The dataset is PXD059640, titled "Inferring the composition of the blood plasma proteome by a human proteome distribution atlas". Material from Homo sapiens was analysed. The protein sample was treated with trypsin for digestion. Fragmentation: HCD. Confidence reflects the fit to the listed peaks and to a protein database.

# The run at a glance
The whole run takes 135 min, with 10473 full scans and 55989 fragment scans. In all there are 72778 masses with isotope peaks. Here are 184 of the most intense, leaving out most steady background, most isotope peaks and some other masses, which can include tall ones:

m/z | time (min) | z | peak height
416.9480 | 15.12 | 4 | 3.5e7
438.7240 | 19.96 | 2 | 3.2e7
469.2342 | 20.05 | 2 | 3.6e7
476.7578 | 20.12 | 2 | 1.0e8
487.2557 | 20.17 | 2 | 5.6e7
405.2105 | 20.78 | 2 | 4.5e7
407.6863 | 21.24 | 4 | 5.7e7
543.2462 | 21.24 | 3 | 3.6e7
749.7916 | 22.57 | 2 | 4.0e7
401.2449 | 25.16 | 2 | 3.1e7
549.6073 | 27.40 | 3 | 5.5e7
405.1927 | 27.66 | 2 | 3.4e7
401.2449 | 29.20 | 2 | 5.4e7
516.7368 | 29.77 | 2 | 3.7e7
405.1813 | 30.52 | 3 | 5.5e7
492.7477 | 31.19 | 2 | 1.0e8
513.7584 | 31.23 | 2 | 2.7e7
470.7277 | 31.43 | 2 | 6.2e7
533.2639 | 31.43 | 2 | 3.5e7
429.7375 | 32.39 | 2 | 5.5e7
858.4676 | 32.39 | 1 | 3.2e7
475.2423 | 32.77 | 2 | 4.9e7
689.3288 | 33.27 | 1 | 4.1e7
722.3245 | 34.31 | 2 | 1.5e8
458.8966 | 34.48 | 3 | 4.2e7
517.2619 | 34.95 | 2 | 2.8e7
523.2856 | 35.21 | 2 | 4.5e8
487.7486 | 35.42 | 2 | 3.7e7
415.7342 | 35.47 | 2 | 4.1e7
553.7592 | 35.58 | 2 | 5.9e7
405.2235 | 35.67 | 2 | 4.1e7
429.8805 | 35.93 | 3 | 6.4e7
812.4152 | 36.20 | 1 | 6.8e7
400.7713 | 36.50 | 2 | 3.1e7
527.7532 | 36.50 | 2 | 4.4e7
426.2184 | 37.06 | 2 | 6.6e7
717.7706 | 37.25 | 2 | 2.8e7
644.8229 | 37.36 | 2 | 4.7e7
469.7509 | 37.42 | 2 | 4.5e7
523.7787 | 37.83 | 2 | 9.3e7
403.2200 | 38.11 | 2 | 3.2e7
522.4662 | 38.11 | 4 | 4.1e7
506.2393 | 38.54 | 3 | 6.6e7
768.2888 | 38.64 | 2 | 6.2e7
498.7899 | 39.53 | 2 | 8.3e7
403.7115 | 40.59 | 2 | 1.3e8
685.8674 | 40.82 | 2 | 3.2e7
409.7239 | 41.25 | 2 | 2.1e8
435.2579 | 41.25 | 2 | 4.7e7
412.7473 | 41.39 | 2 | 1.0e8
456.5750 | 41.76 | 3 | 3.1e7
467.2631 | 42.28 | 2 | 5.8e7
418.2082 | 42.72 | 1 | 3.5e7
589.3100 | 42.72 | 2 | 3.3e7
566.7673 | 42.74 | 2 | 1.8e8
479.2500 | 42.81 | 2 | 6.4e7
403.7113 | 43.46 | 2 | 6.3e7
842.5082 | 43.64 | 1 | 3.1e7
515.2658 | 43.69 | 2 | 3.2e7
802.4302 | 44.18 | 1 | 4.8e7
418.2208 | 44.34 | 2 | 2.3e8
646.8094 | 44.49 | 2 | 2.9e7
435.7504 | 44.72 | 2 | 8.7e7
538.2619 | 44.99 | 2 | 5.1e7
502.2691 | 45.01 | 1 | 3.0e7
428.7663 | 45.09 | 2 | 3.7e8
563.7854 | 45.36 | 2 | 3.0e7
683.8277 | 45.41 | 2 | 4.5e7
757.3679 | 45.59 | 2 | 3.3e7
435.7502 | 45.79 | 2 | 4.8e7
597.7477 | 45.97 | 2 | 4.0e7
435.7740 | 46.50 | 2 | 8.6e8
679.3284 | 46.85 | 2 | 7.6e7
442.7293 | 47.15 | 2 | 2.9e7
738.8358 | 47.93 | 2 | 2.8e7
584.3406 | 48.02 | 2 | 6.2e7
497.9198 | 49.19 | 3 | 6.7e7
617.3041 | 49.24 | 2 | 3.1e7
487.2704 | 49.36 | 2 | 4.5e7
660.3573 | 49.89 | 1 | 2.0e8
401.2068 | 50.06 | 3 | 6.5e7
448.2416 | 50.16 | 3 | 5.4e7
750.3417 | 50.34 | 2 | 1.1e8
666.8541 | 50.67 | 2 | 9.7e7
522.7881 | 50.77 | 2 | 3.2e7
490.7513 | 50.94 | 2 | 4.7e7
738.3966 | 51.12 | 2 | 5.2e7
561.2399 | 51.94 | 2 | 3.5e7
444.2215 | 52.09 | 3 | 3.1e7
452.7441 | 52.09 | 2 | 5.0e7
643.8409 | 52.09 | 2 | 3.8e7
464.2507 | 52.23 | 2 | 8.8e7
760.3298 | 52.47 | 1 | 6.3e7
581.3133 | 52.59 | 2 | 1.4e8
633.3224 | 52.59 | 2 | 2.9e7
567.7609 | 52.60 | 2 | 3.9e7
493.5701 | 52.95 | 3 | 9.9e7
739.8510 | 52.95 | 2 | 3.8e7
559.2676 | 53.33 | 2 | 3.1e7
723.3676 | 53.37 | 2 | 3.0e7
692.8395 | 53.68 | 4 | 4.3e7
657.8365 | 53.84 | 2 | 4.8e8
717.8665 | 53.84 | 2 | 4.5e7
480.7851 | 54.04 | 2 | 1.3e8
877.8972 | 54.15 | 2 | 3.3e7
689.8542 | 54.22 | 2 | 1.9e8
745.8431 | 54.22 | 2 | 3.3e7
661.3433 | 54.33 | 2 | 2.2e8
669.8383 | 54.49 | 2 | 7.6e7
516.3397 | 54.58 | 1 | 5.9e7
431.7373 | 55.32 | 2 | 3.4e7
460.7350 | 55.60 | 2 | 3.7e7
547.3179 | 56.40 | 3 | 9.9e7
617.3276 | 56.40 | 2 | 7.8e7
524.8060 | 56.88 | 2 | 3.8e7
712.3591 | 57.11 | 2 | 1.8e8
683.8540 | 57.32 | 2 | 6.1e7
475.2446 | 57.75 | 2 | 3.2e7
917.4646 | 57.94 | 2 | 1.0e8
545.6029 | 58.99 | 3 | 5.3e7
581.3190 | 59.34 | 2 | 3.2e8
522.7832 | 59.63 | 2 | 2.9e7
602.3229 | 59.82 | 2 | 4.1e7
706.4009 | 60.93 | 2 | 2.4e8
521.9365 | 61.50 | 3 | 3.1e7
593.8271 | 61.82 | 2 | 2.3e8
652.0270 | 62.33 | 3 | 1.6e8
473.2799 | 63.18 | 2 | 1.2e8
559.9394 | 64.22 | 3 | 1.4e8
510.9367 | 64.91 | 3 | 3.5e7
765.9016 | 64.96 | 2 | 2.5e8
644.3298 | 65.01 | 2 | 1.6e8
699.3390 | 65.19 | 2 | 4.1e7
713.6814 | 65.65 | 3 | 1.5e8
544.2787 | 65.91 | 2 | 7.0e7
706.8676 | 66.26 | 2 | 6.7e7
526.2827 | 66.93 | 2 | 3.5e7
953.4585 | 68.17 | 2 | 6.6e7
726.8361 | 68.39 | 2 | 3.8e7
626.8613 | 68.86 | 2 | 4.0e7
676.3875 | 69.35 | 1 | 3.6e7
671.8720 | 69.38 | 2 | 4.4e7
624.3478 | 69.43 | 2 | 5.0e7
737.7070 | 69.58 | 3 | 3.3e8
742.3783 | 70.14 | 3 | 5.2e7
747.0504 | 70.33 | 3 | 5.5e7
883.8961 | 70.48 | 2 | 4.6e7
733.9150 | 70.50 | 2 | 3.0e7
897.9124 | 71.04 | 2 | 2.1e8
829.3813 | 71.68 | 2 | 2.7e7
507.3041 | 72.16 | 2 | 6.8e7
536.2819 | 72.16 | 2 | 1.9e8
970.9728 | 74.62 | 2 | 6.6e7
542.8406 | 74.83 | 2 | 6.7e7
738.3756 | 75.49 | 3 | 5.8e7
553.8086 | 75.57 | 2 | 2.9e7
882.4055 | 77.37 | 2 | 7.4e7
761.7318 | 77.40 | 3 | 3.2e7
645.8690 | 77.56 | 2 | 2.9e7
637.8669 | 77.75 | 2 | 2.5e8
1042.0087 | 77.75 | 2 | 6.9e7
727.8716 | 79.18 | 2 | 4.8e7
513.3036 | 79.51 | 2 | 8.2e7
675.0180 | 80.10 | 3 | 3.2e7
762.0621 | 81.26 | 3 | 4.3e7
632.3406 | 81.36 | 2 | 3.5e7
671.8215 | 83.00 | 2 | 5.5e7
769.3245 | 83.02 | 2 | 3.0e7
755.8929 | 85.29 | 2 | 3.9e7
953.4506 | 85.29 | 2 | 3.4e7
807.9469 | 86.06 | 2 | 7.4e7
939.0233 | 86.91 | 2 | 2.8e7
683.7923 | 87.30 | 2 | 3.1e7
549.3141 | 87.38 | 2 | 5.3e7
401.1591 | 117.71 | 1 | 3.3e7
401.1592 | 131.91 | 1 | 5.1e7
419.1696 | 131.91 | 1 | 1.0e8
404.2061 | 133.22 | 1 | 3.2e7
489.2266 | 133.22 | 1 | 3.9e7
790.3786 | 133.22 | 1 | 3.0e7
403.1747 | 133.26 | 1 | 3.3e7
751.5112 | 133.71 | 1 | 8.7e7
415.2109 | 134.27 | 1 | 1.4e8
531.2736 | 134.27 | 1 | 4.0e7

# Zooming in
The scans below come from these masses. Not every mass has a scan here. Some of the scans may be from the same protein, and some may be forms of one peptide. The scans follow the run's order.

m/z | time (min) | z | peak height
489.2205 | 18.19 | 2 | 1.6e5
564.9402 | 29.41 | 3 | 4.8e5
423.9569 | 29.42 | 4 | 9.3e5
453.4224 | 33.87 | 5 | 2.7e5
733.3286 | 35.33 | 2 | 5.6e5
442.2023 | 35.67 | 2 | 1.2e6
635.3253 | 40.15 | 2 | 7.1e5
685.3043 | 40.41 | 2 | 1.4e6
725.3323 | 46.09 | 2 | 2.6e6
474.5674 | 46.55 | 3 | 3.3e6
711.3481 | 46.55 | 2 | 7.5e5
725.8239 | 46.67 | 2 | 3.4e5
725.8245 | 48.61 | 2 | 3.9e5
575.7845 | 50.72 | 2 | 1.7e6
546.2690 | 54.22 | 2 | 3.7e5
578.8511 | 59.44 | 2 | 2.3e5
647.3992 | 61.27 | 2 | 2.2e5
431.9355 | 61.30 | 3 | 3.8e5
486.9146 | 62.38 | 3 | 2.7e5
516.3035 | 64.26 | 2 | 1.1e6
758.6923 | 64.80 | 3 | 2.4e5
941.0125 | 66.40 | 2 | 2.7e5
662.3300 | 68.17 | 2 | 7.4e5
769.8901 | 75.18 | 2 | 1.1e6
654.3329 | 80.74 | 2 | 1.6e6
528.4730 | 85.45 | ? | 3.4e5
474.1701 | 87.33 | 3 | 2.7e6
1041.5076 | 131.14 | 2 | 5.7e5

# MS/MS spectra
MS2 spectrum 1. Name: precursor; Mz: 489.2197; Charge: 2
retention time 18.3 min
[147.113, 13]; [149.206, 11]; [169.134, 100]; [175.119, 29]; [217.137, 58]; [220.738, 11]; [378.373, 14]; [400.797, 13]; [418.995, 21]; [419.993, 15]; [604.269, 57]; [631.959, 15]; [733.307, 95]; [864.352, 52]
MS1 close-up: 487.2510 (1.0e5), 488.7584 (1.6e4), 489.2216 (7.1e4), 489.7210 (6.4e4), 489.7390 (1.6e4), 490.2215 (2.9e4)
Possible identities:
#1 IMEN[+0.9840]GQER | fairly confident
From: DnaJ homolog subfamily B member 2 (DNAJB2, P25686)
Labelled peaks:
175.119,y1
217.137,a2
604.269,y5
733.307,y6
864.352,y7

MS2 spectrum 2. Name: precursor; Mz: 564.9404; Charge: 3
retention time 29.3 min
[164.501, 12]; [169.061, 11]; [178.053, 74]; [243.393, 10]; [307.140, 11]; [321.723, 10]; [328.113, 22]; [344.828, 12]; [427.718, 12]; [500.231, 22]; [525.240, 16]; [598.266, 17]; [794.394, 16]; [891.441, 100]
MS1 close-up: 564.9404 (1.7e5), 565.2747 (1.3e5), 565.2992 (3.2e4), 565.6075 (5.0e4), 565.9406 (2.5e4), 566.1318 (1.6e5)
Possible identities:
#1 MKPDDSKPPVYGAC[+57.0215]K | fairly confident
From: Fumarylacetoacetase (FAH, P16930)
Labelled peaks:
307.140,y2
328.113,internal PDD
598.266,y5
794.394,y7
891.441,y8

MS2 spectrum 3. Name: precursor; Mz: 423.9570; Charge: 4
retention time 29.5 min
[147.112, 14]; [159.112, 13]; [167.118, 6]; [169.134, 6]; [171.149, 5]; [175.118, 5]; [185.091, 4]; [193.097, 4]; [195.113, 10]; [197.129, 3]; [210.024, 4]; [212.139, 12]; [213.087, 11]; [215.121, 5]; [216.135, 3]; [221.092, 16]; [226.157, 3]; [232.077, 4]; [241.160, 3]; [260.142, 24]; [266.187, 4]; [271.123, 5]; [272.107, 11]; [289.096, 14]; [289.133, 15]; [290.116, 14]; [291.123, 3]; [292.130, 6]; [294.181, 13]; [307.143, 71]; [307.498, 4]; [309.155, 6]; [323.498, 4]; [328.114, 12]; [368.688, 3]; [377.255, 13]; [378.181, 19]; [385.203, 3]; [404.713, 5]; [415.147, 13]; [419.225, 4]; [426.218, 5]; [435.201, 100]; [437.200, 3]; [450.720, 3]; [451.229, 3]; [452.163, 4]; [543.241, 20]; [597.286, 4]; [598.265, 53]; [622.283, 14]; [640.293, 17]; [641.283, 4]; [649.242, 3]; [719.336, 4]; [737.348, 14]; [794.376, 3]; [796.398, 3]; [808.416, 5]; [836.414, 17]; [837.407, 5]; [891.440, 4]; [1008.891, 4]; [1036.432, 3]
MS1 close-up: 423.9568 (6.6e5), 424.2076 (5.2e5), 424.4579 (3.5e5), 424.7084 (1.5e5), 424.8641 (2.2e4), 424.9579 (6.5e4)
Same neutral mass as scan 2, in a different charge state and at about the same time. The peaks in common include that scan's y2, y5 and y8.
Possible identities:
#1 MKPDDSKPPVYGAC[+57.0215]K | confident
From: Fumarylacetoacetase (FAH, P16930)
Labelled peaks:
147.112,y1
167.118,internal PP-CO
169.134,internal PV-CO
185.091,internal PD-CO
193.097,internal YG-CO
195.113,internal PP
197.129,internal PV
213.087,internal PD
216.135,internal SK
221.092,internal YG
226.157,internal KP
232.077,internal AC[+57.0215]
260.142,b2
289.096,internal GAC[+57.0215]
289.133,y2-H2O
290.116,y2-NH3
291.123,y5-NH3^2+
292.130,internal YGA
294.181,internal PPV
307.143,y2
328.114,internal PDD
378.181,y3
415.147,internal PDDS
435.201,y4
452.163,internal YGAC[+57.0215]
543.241,internal PDDSK
598.265,y5
640.293,internal PDDSKP
891.440,y8

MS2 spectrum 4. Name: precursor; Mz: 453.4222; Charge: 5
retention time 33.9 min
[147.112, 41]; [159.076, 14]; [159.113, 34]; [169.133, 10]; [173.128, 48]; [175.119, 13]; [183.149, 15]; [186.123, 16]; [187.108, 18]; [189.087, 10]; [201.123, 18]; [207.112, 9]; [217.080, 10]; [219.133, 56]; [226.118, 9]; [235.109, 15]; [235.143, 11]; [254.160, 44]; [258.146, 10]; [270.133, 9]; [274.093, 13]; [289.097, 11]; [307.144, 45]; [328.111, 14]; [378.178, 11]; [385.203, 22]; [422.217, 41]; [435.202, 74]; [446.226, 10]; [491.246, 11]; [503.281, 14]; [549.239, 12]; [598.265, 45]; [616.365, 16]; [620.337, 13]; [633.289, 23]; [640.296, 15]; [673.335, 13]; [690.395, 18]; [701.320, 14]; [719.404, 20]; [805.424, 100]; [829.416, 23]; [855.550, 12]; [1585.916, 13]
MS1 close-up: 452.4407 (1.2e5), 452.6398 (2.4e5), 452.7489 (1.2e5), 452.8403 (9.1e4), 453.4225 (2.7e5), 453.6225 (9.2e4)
Possible identities:
#1 RPMGQMKPDDSKPPVYGAC[+57.0215]K as its M+1 isotope | confident
From: Fumarylacetoacetase (FAH, P16930)
Labelled peaks:
147.112,y1
254.160,b2
289.097,internal GAC[+57.0215]
307.144,y2
328.111,internal PDD
378.178,y3
385.203,b3
435.202,y4
446.226,y8^2+
598.265,y5
640.296,internal PDDSKP
701.320,b6
829.416,b7

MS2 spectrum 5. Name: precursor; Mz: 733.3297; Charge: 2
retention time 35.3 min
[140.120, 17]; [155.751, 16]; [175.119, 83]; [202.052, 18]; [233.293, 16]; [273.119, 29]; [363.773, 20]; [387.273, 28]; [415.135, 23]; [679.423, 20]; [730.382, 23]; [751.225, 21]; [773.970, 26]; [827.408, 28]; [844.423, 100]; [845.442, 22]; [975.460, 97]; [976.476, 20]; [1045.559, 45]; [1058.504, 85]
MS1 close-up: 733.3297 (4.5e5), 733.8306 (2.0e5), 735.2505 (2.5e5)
Possible identities:
#1 ASNAM[+15.9949]MNNNDLVR | confident
From: Tropomodulin-1 (TMOD1, P28289)
Labelled peaks:
175.119,y1
273.119,b3
387.273,y3
730.382,y6
827.408,y7-NH3
844.423,y7
975.460,y8
1058.504,y9-CH4SO

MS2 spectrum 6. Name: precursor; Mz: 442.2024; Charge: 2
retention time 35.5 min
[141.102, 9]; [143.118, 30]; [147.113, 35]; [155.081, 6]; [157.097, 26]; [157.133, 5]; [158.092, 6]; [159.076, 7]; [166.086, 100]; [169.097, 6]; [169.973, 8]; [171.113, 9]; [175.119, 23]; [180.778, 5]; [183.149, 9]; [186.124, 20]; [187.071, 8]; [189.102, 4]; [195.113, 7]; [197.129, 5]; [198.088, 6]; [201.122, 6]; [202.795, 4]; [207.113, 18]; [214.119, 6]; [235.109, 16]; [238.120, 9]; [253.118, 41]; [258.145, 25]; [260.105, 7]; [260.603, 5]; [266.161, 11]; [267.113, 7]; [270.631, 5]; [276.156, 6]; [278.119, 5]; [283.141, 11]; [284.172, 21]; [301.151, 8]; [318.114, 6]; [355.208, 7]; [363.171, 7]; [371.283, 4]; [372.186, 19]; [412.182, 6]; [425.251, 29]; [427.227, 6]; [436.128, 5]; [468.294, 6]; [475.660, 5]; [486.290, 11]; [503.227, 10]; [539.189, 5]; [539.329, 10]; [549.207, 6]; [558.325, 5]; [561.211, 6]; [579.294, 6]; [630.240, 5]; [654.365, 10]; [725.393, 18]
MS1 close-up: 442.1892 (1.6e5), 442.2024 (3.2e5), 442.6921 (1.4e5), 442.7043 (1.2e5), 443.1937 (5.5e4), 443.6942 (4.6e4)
Possible identities:
#1 GKDAMQSF | confident
From: WW domain-binding protein 2 (WBP2, Q969T9)
Labelled peaks:
166.086,y1
169.097,b2-NH3
186.124,b2
235.109,y2-H2O
253.118,y2
283.141,b3-H2O
301.151,b3
318.114,internal DAM
372.186,b4
503.227,b5

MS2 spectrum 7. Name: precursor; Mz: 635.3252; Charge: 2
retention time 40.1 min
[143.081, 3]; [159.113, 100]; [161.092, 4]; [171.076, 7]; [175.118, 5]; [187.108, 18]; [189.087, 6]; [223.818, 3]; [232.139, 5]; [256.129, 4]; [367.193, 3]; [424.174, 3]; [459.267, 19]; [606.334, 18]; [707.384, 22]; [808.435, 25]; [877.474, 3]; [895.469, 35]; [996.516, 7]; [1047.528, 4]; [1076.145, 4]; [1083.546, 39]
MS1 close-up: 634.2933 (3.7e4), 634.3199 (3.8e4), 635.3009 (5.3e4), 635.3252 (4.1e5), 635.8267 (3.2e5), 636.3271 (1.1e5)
Possible identities:
#1 SVSTSTTFVQGR | confident
From: DnaJ homolog subfamily B member 2 (DNAJB2, P25686)
Labelled peaks:
159.113,a2
161.092,internal ST-CO
171.076,internal ST-H2O
175.118,y1
187.108,b2
189.087,internal ST
232.139,y2
256.129,b3-H2O
459.267,y4
606.334,y5
707.384,y6
808.435,y7
895.469,y8
996.516,y9
1083.546,y10

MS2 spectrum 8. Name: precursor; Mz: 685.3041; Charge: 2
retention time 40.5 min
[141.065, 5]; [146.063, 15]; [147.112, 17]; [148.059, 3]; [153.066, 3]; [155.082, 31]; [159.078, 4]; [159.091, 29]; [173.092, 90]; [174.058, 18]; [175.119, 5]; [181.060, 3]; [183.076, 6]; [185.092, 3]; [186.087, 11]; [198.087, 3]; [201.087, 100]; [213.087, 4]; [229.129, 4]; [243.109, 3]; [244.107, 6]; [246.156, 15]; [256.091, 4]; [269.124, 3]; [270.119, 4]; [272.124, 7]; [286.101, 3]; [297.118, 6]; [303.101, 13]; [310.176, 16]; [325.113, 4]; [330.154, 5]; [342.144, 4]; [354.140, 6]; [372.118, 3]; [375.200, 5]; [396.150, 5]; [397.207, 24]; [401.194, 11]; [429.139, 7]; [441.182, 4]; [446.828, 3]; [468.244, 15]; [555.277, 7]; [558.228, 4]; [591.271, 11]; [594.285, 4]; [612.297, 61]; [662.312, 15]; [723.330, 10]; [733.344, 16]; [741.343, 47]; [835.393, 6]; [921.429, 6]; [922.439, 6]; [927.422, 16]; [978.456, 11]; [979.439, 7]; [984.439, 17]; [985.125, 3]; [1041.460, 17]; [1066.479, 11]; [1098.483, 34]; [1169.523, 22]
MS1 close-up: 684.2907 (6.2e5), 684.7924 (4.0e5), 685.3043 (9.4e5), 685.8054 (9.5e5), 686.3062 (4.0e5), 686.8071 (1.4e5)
Possible identities:
#1 AEAGGGWEGSASYK | confident
From: WW domain-binding protein 2 (WBP2, Q969T9)
Labelled peaks:
147.112,y1
159.091,Imm-W
173.092,a2
183.076,b2-H2O
186.087,internal AGG
201.087,b2
243.109,internal AGGG
244.107,internal GW
272.124,b3
310.176,y2
397.207,y3
468.244,y4
555.277,y5
594.285,y6-H2O
612.297,y6
723.330,y7-H2O
741.343,y7
927.422,y8
984.439,y9
1041.460,y10
1098.483,y11
1169.523,y12

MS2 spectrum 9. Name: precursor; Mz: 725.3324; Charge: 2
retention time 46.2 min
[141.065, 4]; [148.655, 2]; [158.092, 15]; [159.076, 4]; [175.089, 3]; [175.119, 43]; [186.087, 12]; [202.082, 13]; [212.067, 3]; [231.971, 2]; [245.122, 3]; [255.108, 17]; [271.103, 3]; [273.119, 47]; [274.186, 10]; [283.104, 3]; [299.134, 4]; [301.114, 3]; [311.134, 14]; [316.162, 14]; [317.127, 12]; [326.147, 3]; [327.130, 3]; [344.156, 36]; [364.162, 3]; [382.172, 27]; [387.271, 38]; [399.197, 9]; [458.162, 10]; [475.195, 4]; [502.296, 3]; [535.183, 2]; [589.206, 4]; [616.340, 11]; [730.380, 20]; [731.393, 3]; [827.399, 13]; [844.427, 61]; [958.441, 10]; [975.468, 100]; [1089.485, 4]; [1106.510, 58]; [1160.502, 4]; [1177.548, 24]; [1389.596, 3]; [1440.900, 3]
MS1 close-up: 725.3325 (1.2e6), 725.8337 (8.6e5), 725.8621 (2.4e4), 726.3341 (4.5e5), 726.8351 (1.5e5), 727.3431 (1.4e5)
Relative to scan 5, the neutral mass is about 15.99 Da lighter. Shared peaks include scan 5's b3, y1, y3, y6, y7 and y8.
Possible identities:
#1 ASNAMMNNNDLVR | confident
From: Tropomodulin-1 (TMOD1, P28289)
Labelled peaks:
141.065,b2-H2O
158.092,y1-NH3
159.076,b2
175.119,y1
186.087,internal NA
202.082,internal SN
245.122,a3
255.108,b3-H2O
273.119,b3
274.186,y2
316.162,a4
317.127,internal NAM
326.147,b4-H2O
327.130,b4-NH3
344.156,b4
387.271,y3
458.162,internal NNND
475.195,b5
502.296,y4
589.206,b6-NH3
616.340,y5
730.380,y6
827.399,y7-NH3
844.427,y7
958.441,y8-NH3
975.468,y8
1089.485,y9-NH3
1106.510,y9
1177.548,y10

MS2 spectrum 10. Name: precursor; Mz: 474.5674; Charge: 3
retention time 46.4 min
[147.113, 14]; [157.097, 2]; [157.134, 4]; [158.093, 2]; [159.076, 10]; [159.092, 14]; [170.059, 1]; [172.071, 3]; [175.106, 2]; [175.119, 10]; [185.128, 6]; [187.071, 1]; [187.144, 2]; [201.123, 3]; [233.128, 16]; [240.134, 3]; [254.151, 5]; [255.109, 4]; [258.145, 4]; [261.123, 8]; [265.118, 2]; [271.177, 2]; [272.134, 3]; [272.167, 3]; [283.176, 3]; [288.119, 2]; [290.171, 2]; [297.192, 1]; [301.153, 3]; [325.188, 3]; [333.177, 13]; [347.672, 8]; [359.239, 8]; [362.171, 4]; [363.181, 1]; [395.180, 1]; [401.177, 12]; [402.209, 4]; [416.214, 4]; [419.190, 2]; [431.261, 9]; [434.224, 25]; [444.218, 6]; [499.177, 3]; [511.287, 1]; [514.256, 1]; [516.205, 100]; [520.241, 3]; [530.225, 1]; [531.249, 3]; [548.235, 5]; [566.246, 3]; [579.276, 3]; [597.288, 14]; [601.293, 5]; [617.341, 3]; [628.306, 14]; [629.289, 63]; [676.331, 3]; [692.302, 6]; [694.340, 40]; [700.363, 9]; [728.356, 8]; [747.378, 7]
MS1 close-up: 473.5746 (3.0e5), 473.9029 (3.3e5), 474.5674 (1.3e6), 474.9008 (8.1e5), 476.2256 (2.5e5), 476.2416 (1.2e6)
Possible identities:
#1 DREDLVPYTGEK | confident
From: Tropomodulin-1 (TMOD1, P28289)
Labelled peaks:
147.113,y1
159.076,internal TG
187.071,internal GE
233.128,internal PY-CO
255.109,b2-NH3
258.145,y2-H2O
261.123,internal PY
265.118,internal YT
272.134,b2
288.119,internal TGE
333.177,y3
347.672,y6^2+
362.171,internal PYT
401.177,b3
416.214,y4-H2O
419.190,internal PYTG
434.224,y4
499.177,b4-NH3
516.205,b4
548.235,internal PYTGE
579.276,y5-H2O
597.288,y5
601.293,a5
629.289,b5
676.331,y6-H2O
694.340,y6
700.363,a6
728.356,b6

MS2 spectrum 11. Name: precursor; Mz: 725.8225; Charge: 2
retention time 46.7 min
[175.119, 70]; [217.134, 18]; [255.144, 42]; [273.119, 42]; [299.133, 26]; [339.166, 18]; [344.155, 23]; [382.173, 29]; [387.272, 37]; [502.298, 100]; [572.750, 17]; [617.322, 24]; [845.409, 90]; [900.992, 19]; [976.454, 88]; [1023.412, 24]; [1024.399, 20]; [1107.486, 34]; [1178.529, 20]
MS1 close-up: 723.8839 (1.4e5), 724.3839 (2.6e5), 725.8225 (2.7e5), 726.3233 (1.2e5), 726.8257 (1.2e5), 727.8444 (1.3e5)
Against scan 9, this peptide measures about 0.98 Da heavier. Recurring here: scan 9's b3, b4, y1, y3 and y4. Shifted by that mass: that scan's y5 to 617.322, y7 to 845.409, y8 to 976.454, y9 to 1107.486, y10 to 1178.529.
Possible identities:
#1 ASNAMMNNN[+0.9840]DLVR | confident
From: Tropomodulin-1 (TMOD1, P28289)
Labelled peaks:
175.119,y1
273.119,b3
344.155,b4
387.272,y3
502.298,y4
617.322,y5
845.409,y7
976.454,y8
1107.486,y9
1178.529,y10

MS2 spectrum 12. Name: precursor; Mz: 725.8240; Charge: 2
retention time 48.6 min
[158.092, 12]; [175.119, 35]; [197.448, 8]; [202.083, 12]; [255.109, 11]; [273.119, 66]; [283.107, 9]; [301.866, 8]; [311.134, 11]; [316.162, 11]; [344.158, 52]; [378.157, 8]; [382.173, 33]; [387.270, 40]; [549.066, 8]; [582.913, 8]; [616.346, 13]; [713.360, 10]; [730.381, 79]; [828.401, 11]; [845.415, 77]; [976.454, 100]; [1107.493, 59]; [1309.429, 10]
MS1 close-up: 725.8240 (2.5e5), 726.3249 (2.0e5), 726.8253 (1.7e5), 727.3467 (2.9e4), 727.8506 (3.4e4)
Same precursor as scan 11, but 2 min later. A modification may sit on another residue here, which would move the fragments between the two sites. Shared peaks include that scan's b3, b4, y1, y3, y7, y8 and y9.
Possible identities:
#1 ASNAMMN[+0.9840]NNDLVR | confident
From: Tropomodulin-1 (TMOD1, P28289)
Labelled peaks:
158.092,y1-NH3
175.119,y1
202.083,internal SN
255.109,b3-H2O
273.119,b3
316.162,a4
344.158,b4
387.270,y3
616.346,y5
713.360,y6-NH3
730.381,y6
845.415,y7
976.454,y8
1107.493,y9

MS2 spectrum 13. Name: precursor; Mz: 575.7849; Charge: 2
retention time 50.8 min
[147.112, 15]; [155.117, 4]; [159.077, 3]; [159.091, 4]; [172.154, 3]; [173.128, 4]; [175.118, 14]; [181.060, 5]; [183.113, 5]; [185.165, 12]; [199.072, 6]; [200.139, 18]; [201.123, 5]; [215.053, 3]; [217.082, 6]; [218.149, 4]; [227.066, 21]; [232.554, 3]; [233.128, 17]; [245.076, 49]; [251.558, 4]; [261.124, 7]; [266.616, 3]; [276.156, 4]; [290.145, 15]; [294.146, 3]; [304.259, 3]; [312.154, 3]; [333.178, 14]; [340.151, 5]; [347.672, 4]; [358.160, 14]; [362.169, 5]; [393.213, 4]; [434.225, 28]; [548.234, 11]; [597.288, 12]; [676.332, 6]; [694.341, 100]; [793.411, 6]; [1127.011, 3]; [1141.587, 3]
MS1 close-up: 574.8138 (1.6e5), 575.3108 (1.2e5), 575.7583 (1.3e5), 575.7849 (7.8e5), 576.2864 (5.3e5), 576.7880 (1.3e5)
Against scan 10, this peptide measures about 271.13 Da lighter. Recurring here: that scan's y1, y3, y4, y5, y6 and y6^2+. Shifted by that mass: that scan's b4 to 245.076 (b2 here), b5 to 358.160 (b3 here).
Possible identities:
#1 EDLVPYTGEK | confident
From: Tropomodulin-1 (TMOD1, P28289)
Labelled peaks:
147.112,y1
159.077,internal TG
217.082,a2
227.066,b2-H2O
233.128,internal PY-CO
245.076,b2
261.124,internal PY
276.156,y2
290.145,y5-H2O^2+
333.178,y3
340.151,b3-H2O
347.672,y6^2+
358.160,b3
362.169,internal PYT
434.225,y4
548.234,internal PYTGE
597.288,y5
676.332,y6-H2O
694.341,y6
793.411,y7

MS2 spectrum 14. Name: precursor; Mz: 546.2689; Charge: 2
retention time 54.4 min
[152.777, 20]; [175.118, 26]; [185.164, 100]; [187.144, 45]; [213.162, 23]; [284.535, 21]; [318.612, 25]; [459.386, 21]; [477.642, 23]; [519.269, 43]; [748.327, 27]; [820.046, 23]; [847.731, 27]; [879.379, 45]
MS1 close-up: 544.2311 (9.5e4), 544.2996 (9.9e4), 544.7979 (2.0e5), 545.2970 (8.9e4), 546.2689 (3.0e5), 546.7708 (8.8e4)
Possible identities:
#1 VLMNDWSAR | confident
From: Fumarylacetoacetase (FAH, P16930)
Labelled peaks:
175.118,y1
185.164,a2
213.162,b2
519.269,y4
748.327,y6
879.379,y7

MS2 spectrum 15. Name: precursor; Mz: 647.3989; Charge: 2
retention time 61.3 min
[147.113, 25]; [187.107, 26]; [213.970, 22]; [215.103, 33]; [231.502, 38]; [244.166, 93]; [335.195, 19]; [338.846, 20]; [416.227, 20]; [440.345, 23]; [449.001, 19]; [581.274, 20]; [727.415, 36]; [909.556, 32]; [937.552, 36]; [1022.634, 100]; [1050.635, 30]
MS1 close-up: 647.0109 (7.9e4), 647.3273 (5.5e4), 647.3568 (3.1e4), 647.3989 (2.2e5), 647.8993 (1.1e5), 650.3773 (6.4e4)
Possible identities:
#1 RLADLTGPIIPK | fairly confident
From: Tropomodulin-1 (TMOD1, P28289)
Labelled peaks:
147.113,y1
244.166,y2
727.415,b7
909.556,a9
937.552,b9
1022.634,a10
1050.635,b10

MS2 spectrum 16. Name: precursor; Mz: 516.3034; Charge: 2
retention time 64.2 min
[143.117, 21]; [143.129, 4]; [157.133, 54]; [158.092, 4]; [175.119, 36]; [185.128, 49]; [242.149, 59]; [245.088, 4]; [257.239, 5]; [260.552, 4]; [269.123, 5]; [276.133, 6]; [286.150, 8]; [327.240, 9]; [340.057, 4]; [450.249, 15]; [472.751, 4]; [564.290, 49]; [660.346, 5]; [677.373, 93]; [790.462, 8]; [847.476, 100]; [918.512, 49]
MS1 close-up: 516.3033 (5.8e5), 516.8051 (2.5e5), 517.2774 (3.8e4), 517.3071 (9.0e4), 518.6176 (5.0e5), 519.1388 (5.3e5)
Possible identities:
#1 LAGIINFQR | fairly confident
Labelled peaks:
157.133,a2
158.092,y1-NH3
175.119,y1
185.128,b2
242.149,b3
276.133,internal FQ
286.150,y2-NH3
450.249,y3
564.290,y4
660.346,y5-NH3
677.373,y5
790.462,y6
847.476,y7
918.512,y8

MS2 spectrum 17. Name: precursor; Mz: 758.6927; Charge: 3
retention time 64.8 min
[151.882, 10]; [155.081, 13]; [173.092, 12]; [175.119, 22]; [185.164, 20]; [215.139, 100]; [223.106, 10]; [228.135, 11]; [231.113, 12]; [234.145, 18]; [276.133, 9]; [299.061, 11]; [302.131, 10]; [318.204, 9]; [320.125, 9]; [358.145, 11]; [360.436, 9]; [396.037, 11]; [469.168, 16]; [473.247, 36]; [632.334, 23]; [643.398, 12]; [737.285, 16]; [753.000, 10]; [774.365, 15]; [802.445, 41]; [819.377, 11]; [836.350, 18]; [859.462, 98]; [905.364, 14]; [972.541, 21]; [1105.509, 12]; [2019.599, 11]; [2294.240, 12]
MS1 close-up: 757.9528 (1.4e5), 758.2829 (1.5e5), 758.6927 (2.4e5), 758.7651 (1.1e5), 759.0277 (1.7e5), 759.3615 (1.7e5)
Possible identities:
#1 SHEDPGNVSYSEIGGLSEQIR | fairly confident
From: 26S proteasome regulatory subunit 10B (PSMC6, P62333)
Labelled peaks:
175.119,y1
228.135,internal IGG
469.168,b4
632.334,y5
737.285,b7
802.445,y7
836.350,b8
859.462,y8
905.364,b9-H2O
972.541,y9

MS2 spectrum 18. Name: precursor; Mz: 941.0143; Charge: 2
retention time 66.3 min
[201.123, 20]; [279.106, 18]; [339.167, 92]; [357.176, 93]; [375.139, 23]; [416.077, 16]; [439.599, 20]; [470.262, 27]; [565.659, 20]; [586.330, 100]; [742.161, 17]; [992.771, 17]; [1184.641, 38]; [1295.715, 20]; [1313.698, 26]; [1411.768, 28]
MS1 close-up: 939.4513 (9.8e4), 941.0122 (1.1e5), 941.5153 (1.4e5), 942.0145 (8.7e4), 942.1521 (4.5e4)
Possible identities:
#1 DIGALSLGLVVPC[+57.0215]PERGK | tentative
From: Rab11 family-interacting protein 1 (RAB11FIP1, Q6WKZ4), if the peptide is right
Labelled peaks:
201.123,a2
339.167,b4-H2O
357.176,b4
470.262,b5
586.330,y5
1295.715,b13
1411.768,y13

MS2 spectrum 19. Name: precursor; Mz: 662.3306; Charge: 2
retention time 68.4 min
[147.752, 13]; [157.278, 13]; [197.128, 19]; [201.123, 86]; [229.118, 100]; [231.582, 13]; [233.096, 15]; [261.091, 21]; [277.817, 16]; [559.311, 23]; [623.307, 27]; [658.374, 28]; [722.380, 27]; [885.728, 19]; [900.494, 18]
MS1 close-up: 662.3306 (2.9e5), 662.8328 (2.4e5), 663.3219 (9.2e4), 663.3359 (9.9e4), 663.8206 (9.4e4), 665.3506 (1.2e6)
Possible identities:
#1 VEMEIVSM[+15.9949]LEK | fairly confident
From: Tropomodulin-1 (TMOD1, P28289)
Labelled peaks:
201.123,a2
229.118,b2
233.096,internal EM-CO
261.091,internal EM
559.311,y5-CH4SO
623.307,y5
658.374,y6-CH4SO
722.380,y6

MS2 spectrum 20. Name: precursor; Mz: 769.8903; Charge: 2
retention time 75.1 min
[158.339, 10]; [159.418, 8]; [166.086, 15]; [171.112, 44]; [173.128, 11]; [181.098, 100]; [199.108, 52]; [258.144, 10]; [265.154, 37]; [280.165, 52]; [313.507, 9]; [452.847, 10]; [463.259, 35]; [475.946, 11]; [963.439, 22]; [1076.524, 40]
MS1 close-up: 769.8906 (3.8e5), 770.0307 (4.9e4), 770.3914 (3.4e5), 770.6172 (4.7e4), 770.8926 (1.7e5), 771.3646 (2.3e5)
Possible identities:
#1 IKAEYEGDGIPTVF | fairly confident
From: Bifunctional phosphoribosylaminoimidazole carboxylase/phosphoribosylaminoimidazole succinocarboxamide synthetase (PAICS, P22234)
Labelled peaks:
166.086,y1
265.154,y2
463.259,y4
963.439,b9
1076.524,b10

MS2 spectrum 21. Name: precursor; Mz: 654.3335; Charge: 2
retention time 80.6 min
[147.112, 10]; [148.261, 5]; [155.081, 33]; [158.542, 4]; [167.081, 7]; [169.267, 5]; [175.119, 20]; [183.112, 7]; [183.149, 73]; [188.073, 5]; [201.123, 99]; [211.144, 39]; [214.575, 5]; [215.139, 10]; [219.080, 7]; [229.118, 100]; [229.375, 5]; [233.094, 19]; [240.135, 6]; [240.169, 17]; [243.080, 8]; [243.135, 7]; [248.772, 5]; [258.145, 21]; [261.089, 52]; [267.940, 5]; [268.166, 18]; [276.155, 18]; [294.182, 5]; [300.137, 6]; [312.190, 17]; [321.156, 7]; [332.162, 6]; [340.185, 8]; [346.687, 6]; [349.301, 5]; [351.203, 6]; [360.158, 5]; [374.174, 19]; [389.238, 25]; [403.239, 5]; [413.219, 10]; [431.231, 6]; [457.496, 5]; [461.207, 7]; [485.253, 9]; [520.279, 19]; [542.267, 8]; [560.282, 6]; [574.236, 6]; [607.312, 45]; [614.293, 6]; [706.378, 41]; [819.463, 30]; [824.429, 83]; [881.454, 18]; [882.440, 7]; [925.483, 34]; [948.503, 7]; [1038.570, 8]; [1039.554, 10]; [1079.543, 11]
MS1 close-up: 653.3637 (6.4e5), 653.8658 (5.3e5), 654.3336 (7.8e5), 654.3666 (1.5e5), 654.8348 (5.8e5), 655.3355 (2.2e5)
Relative to scan 19, this peptide measures about 15.99 Da lighter. Shared peaks include scan 19's b2. Shifted by that mass: that scan's y5 to 607.312, y6 to 706.378.
Possible identities:
#1 VEMEIVSMLEK | confident
From: Tropomodulin-1 (TMOD1, P28289)
Labelled peaks:
147.112,y1
201.123,a2
229.118,b2
258.145,y2-H2O
276.155,y2
332.162,a3
360.158,b3
374.174,internal MEI
389.238,y3
431.231,internal IVSM
461.207,internal SMLE
520.279,y4
607.312,y5
706.378,y6
819.463,y7
948.503,y8
1079.543,y9
Probable second peptide in the scan: IGPITPLEFYR [z=2] - y1 175.119, b3 268.166, y3 485.253, y4 614.293, y6 824.429

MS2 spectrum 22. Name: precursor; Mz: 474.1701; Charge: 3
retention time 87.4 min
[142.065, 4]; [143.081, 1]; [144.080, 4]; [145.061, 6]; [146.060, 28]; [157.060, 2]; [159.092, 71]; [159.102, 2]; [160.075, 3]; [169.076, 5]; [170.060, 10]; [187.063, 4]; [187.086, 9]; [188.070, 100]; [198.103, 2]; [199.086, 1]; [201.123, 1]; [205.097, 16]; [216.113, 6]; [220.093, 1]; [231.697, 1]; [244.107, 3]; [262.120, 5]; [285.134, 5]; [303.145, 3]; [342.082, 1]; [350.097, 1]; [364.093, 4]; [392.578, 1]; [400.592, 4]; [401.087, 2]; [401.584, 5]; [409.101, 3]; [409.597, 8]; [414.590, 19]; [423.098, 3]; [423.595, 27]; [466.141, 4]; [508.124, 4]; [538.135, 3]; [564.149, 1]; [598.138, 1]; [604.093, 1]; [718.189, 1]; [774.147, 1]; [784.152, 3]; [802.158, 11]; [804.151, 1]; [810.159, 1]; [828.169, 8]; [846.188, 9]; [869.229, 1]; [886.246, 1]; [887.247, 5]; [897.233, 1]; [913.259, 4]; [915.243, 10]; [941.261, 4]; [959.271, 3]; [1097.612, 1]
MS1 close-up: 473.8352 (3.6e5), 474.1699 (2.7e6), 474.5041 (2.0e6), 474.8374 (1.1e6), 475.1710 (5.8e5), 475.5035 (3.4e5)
Possible identities: no reliable match

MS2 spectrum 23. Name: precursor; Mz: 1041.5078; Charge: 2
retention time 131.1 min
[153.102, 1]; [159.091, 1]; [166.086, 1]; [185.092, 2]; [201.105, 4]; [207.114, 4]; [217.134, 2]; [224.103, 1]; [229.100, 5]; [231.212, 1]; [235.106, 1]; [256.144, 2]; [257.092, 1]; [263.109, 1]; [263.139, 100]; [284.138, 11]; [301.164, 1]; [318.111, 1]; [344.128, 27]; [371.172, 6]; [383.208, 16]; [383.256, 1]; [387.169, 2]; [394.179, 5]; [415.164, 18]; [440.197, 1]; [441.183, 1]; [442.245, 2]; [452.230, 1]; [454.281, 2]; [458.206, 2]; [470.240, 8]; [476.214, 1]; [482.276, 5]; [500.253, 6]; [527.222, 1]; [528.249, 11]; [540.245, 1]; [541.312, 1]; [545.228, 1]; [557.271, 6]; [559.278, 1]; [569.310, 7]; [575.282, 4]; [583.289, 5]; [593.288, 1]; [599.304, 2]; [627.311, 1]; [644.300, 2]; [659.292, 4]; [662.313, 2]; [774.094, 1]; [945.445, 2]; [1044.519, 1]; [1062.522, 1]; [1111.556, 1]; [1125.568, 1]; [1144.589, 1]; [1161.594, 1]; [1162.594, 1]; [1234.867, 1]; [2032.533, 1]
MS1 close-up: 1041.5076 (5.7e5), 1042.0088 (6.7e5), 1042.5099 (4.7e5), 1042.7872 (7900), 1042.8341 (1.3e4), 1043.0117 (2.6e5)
Possible identities:
#1 SFGTTVSPWVVPMDALMPF | fairly confident
From: Fumarylacetoacetase (FAH, P16930)
Labelled peaks:
159.091,Imm-W
166.086,y1
185.092,internal SP
201.105,internal PM-CO
207.114,a2
229.100,internal PM
235.106,b2
256.144,internal PW-CO
263.139,y2
284.138,internal PW
318.111,internal MDA
344.128,internal PMD
371.172,internal SPW
383.208,internal PWV
394.179,y3
415.164,internal PMDA
470.240,internal VSPW
476.214,b5-H2O
482.276,internal PWVV
528.249,internal PMDAL
575.282,b6-H2O
593.288,b6
659.292,internal PMDALM
662.313,b7-H2O
945.445,b9-H2O
1044.519,b10-H2O
1062.522,b10
1161.594,b11
1162.594,b11 M+1

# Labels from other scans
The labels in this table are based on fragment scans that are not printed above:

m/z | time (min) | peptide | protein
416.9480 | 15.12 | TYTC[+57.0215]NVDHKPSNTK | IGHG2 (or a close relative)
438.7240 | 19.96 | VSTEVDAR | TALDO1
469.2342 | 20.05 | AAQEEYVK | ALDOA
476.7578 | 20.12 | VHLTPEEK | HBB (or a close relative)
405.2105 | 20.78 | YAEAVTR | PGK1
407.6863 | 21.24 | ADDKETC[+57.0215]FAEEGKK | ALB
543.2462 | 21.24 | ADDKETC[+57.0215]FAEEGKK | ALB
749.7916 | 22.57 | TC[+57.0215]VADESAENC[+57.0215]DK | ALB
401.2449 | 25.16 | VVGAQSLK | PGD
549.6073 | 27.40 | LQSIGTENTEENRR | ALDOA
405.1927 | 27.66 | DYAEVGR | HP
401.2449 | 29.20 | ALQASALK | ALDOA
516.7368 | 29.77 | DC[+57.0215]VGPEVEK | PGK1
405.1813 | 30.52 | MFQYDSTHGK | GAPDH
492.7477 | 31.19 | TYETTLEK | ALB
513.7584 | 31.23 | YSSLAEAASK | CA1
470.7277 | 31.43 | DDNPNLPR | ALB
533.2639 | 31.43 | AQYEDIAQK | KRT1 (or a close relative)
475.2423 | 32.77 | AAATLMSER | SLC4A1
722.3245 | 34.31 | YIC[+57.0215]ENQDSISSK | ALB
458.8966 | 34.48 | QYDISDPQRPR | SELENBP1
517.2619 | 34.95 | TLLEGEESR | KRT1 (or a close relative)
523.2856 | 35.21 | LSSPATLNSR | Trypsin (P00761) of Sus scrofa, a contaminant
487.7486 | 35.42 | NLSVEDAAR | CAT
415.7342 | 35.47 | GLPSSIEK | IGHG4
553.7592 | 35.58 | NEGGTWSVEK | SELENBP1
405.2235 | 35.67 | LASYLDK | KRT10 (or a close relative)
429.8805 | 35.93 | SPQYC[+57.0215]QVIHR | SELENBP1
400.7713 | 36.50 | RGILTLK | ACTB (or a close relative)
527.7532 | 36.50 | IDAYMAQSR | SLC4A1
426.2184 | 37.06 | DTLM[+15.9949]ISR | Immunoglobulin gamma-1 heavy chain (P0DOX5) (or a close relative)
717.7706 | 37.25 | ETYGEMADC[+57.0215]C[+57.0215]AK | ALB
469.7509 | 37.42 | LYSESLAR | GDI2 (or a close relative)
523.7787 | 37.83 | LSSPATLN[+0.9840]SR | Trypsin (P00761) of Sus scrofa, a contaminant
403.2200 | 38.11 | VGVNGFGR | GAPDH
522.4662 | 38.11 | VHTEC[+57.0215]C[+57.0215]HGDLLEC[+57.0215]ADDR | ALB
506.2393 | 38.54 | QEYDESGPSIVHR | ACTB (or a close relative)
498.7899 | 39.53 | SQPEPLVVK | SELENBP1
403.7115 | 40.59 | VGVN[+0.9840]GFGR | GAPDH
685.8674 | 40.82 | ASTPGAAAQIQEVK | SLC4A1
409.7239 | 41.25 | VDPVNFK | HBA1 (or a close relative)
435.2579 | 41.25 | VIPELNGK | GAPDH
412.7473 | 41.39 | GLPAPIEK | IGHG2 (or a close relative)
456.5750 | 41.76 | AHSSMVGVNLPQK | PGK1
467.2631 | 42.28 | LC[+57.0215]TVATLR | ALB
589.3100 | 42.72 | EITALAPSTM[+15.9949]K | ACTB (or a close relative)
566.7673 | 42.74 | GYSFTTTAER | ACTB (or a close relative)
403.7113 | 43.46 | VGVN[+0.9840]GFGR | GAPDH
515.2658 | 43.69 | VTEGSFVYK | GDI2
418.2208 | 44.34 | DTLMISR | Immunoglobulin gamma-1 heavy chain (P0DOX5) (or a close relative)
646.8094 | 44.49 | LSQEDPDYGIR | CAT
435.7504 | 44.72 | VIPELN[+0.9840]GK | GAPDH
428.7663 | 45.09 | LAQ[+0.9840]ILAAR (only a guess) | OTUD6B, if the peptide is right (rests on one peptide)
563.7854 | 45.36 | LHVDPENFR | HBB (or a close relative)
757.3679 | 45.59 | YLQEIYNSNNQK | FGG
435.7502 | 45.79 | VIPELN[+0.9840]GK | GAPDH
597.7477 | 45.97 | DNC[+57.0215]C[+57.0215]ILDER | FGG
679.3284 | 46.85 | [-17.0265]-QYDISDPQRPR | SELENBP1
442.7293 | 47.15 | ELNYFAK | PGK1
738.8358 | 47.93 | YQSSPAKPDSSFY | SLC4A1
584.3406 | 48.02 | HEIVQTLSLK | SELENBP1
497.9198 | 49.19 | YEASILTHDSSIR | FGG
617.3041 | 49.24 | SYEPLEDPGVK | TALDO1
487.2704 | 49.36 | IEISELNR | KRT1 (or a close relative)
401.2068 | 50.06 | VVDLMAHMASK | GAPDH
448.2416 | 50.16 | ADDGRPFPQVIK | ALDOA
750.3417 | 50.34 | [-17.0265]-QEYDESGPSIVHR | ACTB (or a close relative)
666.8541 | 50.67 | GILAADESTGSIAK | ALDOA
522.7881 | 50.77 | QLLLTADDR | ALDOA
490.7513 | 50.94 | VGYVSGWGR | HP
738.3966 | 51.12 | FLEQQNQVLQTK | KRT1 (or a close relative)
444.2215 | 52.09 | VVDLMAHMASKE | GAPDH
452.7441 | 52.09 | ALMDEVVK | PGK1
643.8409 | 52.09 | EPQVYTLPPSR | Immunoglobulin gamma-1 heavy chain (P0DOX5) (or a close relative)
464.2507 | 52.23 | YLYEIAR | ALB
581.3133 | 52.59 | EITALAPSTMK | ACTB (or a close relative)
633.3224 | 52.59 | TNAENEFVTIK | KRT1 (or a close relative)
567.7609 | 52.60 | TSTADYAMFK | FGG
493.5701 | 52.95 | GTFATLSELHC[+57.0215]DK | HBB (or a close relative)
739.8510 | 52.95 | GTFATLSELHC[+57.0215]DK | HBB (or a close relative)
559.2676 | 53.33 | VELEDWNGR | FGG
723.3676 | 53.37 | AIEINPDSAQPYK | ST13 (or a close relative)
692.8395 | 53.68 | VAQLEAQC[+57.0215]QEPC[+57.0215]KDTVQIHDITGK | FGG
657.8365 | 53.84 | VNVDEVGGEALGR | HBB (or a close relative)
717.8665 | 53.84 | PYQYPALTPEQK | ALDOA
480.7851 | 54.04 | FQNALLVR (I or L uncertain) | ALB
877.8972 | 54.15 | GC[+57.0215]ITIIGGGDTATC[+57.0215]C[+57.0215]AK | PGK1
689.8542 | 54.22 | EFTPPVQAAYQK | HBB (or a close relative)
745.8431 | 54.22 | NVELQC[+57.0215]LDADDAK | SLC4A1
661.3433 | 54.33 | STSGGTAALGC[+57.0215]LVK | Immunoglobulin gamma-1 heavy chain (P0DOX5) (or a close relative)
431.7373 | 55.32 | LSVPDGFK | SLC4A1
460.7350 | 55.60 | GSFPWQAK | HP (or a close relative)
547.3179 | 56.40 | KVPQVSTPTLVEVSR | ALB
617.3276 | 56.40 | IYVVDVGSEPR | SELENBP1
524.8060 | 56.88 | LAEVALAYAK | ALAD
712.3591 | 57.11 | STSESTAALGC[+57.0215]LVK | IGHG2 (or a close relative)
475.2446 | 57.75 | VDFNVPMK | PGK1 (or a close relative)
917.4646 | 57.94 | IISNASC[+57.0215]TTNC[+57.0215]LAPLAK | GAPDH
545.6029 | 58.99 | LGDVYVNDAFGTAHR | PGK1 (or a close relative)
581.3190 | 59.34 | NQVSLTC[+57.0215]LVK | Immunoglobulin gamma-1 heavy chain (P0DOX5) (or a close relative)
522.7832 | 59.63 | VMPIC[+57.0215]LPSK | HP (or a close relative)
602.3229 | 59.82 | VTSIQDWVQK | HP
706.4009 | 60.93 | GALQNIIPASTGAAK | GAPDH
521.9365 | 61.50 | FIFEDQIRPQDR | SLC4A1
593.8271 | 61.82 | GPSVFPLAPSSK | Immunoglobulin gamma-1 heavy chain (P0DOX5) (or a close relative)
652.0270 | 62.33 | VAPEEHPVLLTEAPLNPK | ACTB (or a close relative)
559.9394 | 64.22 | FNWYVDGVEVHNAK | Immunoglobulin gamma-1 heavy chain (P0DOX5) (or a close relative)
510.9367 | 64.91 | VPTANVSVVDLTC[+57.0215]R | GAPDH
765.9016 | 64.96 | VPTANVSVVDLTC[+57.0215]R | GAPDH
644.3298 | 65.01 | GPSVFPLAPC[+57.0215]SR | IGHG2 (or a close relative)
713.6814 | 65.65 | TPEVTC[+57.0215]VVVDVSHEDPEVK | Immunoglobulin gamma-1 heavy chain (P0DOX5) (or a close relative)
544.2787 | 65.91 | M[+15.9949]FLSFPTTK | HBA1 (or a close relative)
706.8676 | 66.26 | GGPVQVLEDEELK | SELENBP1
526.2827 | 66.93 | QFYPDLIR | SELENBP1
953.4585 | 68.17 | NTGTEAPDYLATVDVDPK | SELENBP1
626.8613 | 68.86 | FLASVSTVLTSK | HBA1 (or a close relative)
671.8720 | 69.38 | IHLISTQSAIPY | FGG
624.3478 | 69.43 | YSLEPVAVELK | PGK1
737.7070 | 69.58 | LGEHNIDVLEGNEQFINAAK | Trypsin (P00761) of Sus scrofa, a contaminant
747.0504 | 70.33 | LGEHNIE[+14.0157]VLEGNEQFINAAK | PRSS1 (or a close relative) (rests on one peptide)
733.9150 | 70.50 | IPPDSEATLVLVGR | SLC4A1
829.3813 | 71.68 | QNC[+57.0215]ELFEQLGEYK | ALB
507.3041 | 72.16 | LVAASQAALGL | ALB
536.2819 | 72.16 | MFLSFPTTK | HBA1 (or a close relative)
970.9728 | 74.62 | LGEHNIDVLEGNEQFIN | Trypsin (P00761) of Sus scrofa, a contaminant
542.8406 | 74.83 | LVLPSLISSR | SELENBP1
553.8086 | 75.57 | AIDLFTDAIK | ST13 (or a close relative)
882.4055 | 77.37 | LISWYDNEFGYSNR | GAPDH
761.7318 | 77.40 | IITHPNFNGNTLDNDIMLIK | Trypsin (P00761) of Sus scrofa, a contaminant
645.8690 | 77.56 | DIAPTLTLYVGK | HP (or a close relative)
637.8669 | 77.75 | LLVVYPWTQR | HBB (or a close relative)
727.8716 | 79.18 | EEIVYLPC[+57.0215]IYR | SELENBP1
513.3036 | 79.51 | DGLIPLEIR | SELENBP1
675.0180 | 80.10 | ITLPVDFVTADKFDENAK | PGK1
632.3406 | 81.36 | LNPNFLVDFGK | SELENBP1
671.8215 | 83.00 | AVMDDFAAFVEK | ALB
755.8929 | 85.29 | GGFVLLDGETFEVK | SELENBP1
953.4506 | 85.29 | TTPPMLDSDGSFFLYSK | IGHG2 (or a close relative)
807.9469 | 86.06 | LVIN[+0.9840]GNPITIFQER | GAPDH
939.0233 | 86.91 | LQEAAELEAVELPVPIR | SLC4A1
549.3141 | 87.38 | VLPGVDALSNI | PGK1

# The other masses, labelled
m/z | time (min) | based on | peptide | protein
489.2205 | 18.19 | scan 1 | IMEN[+0.9840]GQER | DNAJB2
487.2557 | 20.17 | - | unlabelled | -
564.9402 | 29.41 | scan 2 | MKPDDSKPPVYGAC[+57.0215]K | FAH
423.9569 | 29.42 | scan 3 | MKPDDSKPPVYGAC[+57.0215]K | FAH
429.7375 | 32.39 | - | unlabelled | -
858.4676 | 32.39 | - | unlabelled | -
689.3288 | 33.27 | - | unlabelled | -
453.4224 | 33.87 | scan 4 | RPMGQMKPDDSKPPVYGAC[+57.0215]K as its M+1 isotope | FAH
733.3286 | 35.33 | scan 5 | ASNAM[+15.9949]MNNNDLVR | TMOD1
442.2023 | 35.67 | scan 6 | GKDAMQSF | WBP2
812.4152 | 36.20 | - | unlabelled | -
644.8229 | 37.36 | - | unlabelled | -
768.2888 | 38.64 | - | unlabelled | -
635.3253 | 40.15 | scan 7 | SVSTSTTFVQGR | DNAJB2
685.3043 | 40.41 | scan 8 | AEAGGGWEGSASYK | WBP2
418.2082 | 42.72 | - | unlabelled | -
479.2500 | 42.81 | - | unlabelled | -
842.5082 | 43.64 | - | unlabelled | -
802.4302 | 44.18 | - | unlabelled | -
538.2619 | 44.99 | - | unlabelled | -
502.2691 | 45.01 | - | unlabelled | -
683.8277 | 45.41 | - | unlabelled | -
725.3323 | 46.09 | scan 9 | ASNAMMNNNDLVR | TMOD1
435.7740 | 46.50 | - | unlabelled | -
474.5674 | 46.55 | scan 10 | DREDLVPYTGEK | TMOD1
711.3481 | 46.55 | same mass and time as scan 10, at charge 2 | DREDLVPYTGEK | TMOD1
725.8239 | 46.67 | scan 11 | ASNAMMNNN[+0.9840]DLVR | TMOD1
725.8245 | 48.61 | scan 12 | ASNAMMN[+0.9840]NNDLVR | TMOD1
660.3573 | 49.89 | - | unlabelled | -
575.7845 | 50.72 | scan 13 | EDLVPYTGEK | TMOD1
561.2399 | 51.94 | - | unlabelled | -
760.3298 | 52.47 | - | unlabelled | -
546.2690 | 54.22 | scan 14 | VLMNDWSAR | FAH
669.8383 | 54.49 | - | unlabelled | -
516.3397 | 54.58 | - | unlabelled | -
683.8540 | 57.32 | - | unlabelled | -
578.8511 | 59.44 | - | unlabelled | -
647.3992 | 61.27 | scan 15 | RLADLTGPIIPK | TMOD1
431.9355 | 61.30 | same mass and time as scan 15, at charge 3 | RLADLTGPIIPK | TMOD1
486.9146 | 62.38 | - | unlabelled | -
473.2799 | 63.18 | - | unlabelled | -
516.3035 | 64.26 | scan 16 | LAGIINFQR | -
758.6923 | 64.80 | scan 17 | SHEDPGNVSYSEIGGLSEQIR | PSMC6
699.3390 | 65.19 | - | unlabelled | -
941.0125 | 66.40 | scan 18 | DIGALSLGLVVPC[+57.0215]PERGK (uncertain) | RAB11FIP1, if the peptide is right
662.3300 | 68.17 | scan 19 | VEMEIVSM[+15.9949]LEK | TMOD1
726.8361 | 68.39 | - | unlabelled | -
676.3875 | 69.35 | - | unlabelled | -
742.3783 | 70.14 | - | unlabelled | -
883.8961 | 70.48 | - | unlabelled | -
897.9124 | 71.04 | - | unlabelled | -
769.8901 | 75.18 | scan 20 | IKAEYEGDGIPTVF | PAICS
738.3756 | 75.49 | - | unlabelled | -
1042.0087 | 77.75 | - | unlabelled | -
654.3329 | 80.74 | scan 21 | VEMEIVSMLEK | TMOD1
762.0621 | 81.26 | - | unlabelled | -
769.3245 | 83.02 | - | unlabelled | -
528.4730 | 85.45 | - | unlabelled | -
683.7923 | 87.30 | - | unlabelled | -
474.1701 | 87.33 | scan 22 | unlabelled | -
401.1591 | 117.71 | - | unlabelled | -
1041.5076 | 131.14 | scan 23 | SFGTTVSPWVVPMDALMPF | FAH
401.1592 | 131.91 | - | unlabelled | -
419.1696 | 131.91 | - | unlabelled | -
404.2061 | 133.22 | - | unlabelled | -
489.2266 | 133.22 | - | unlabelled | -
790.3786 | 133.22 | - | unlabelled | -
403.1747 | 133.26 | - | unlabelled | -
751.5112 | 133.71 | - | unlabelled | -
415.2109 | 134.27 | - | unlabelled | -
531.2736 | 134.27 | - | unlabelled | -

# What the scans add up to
- Scans 1 and 7: 2 peptides of DnaJ homolog subfamily B member 2 (DNAJB2, P25686). These scans cover residues 166-177 and 184-191 of its 324 residues.
- Scans 2, 3, 4, 14 and 23: 4 peptides of Fumarylacetoacetase (FAH, P16930). These scans cover residues 175-194, 229-237 and 254-272 of its 419 residues.
- Scans 5, 9, 10, 11, 12, 13, 15, 19 and 21: 5 peptides of Tropomodulin-1 (TMOD1, P28289). These scans cover residues 80-91, 298-308, 328-340 and 343-354 of its 359 residues.
- Scans 6 and 8: 2 peptides of WW domain-binding protein 2 (WBP2, Q969T9). These scans cover residues 63-70 and 98-111 of its 261 residues.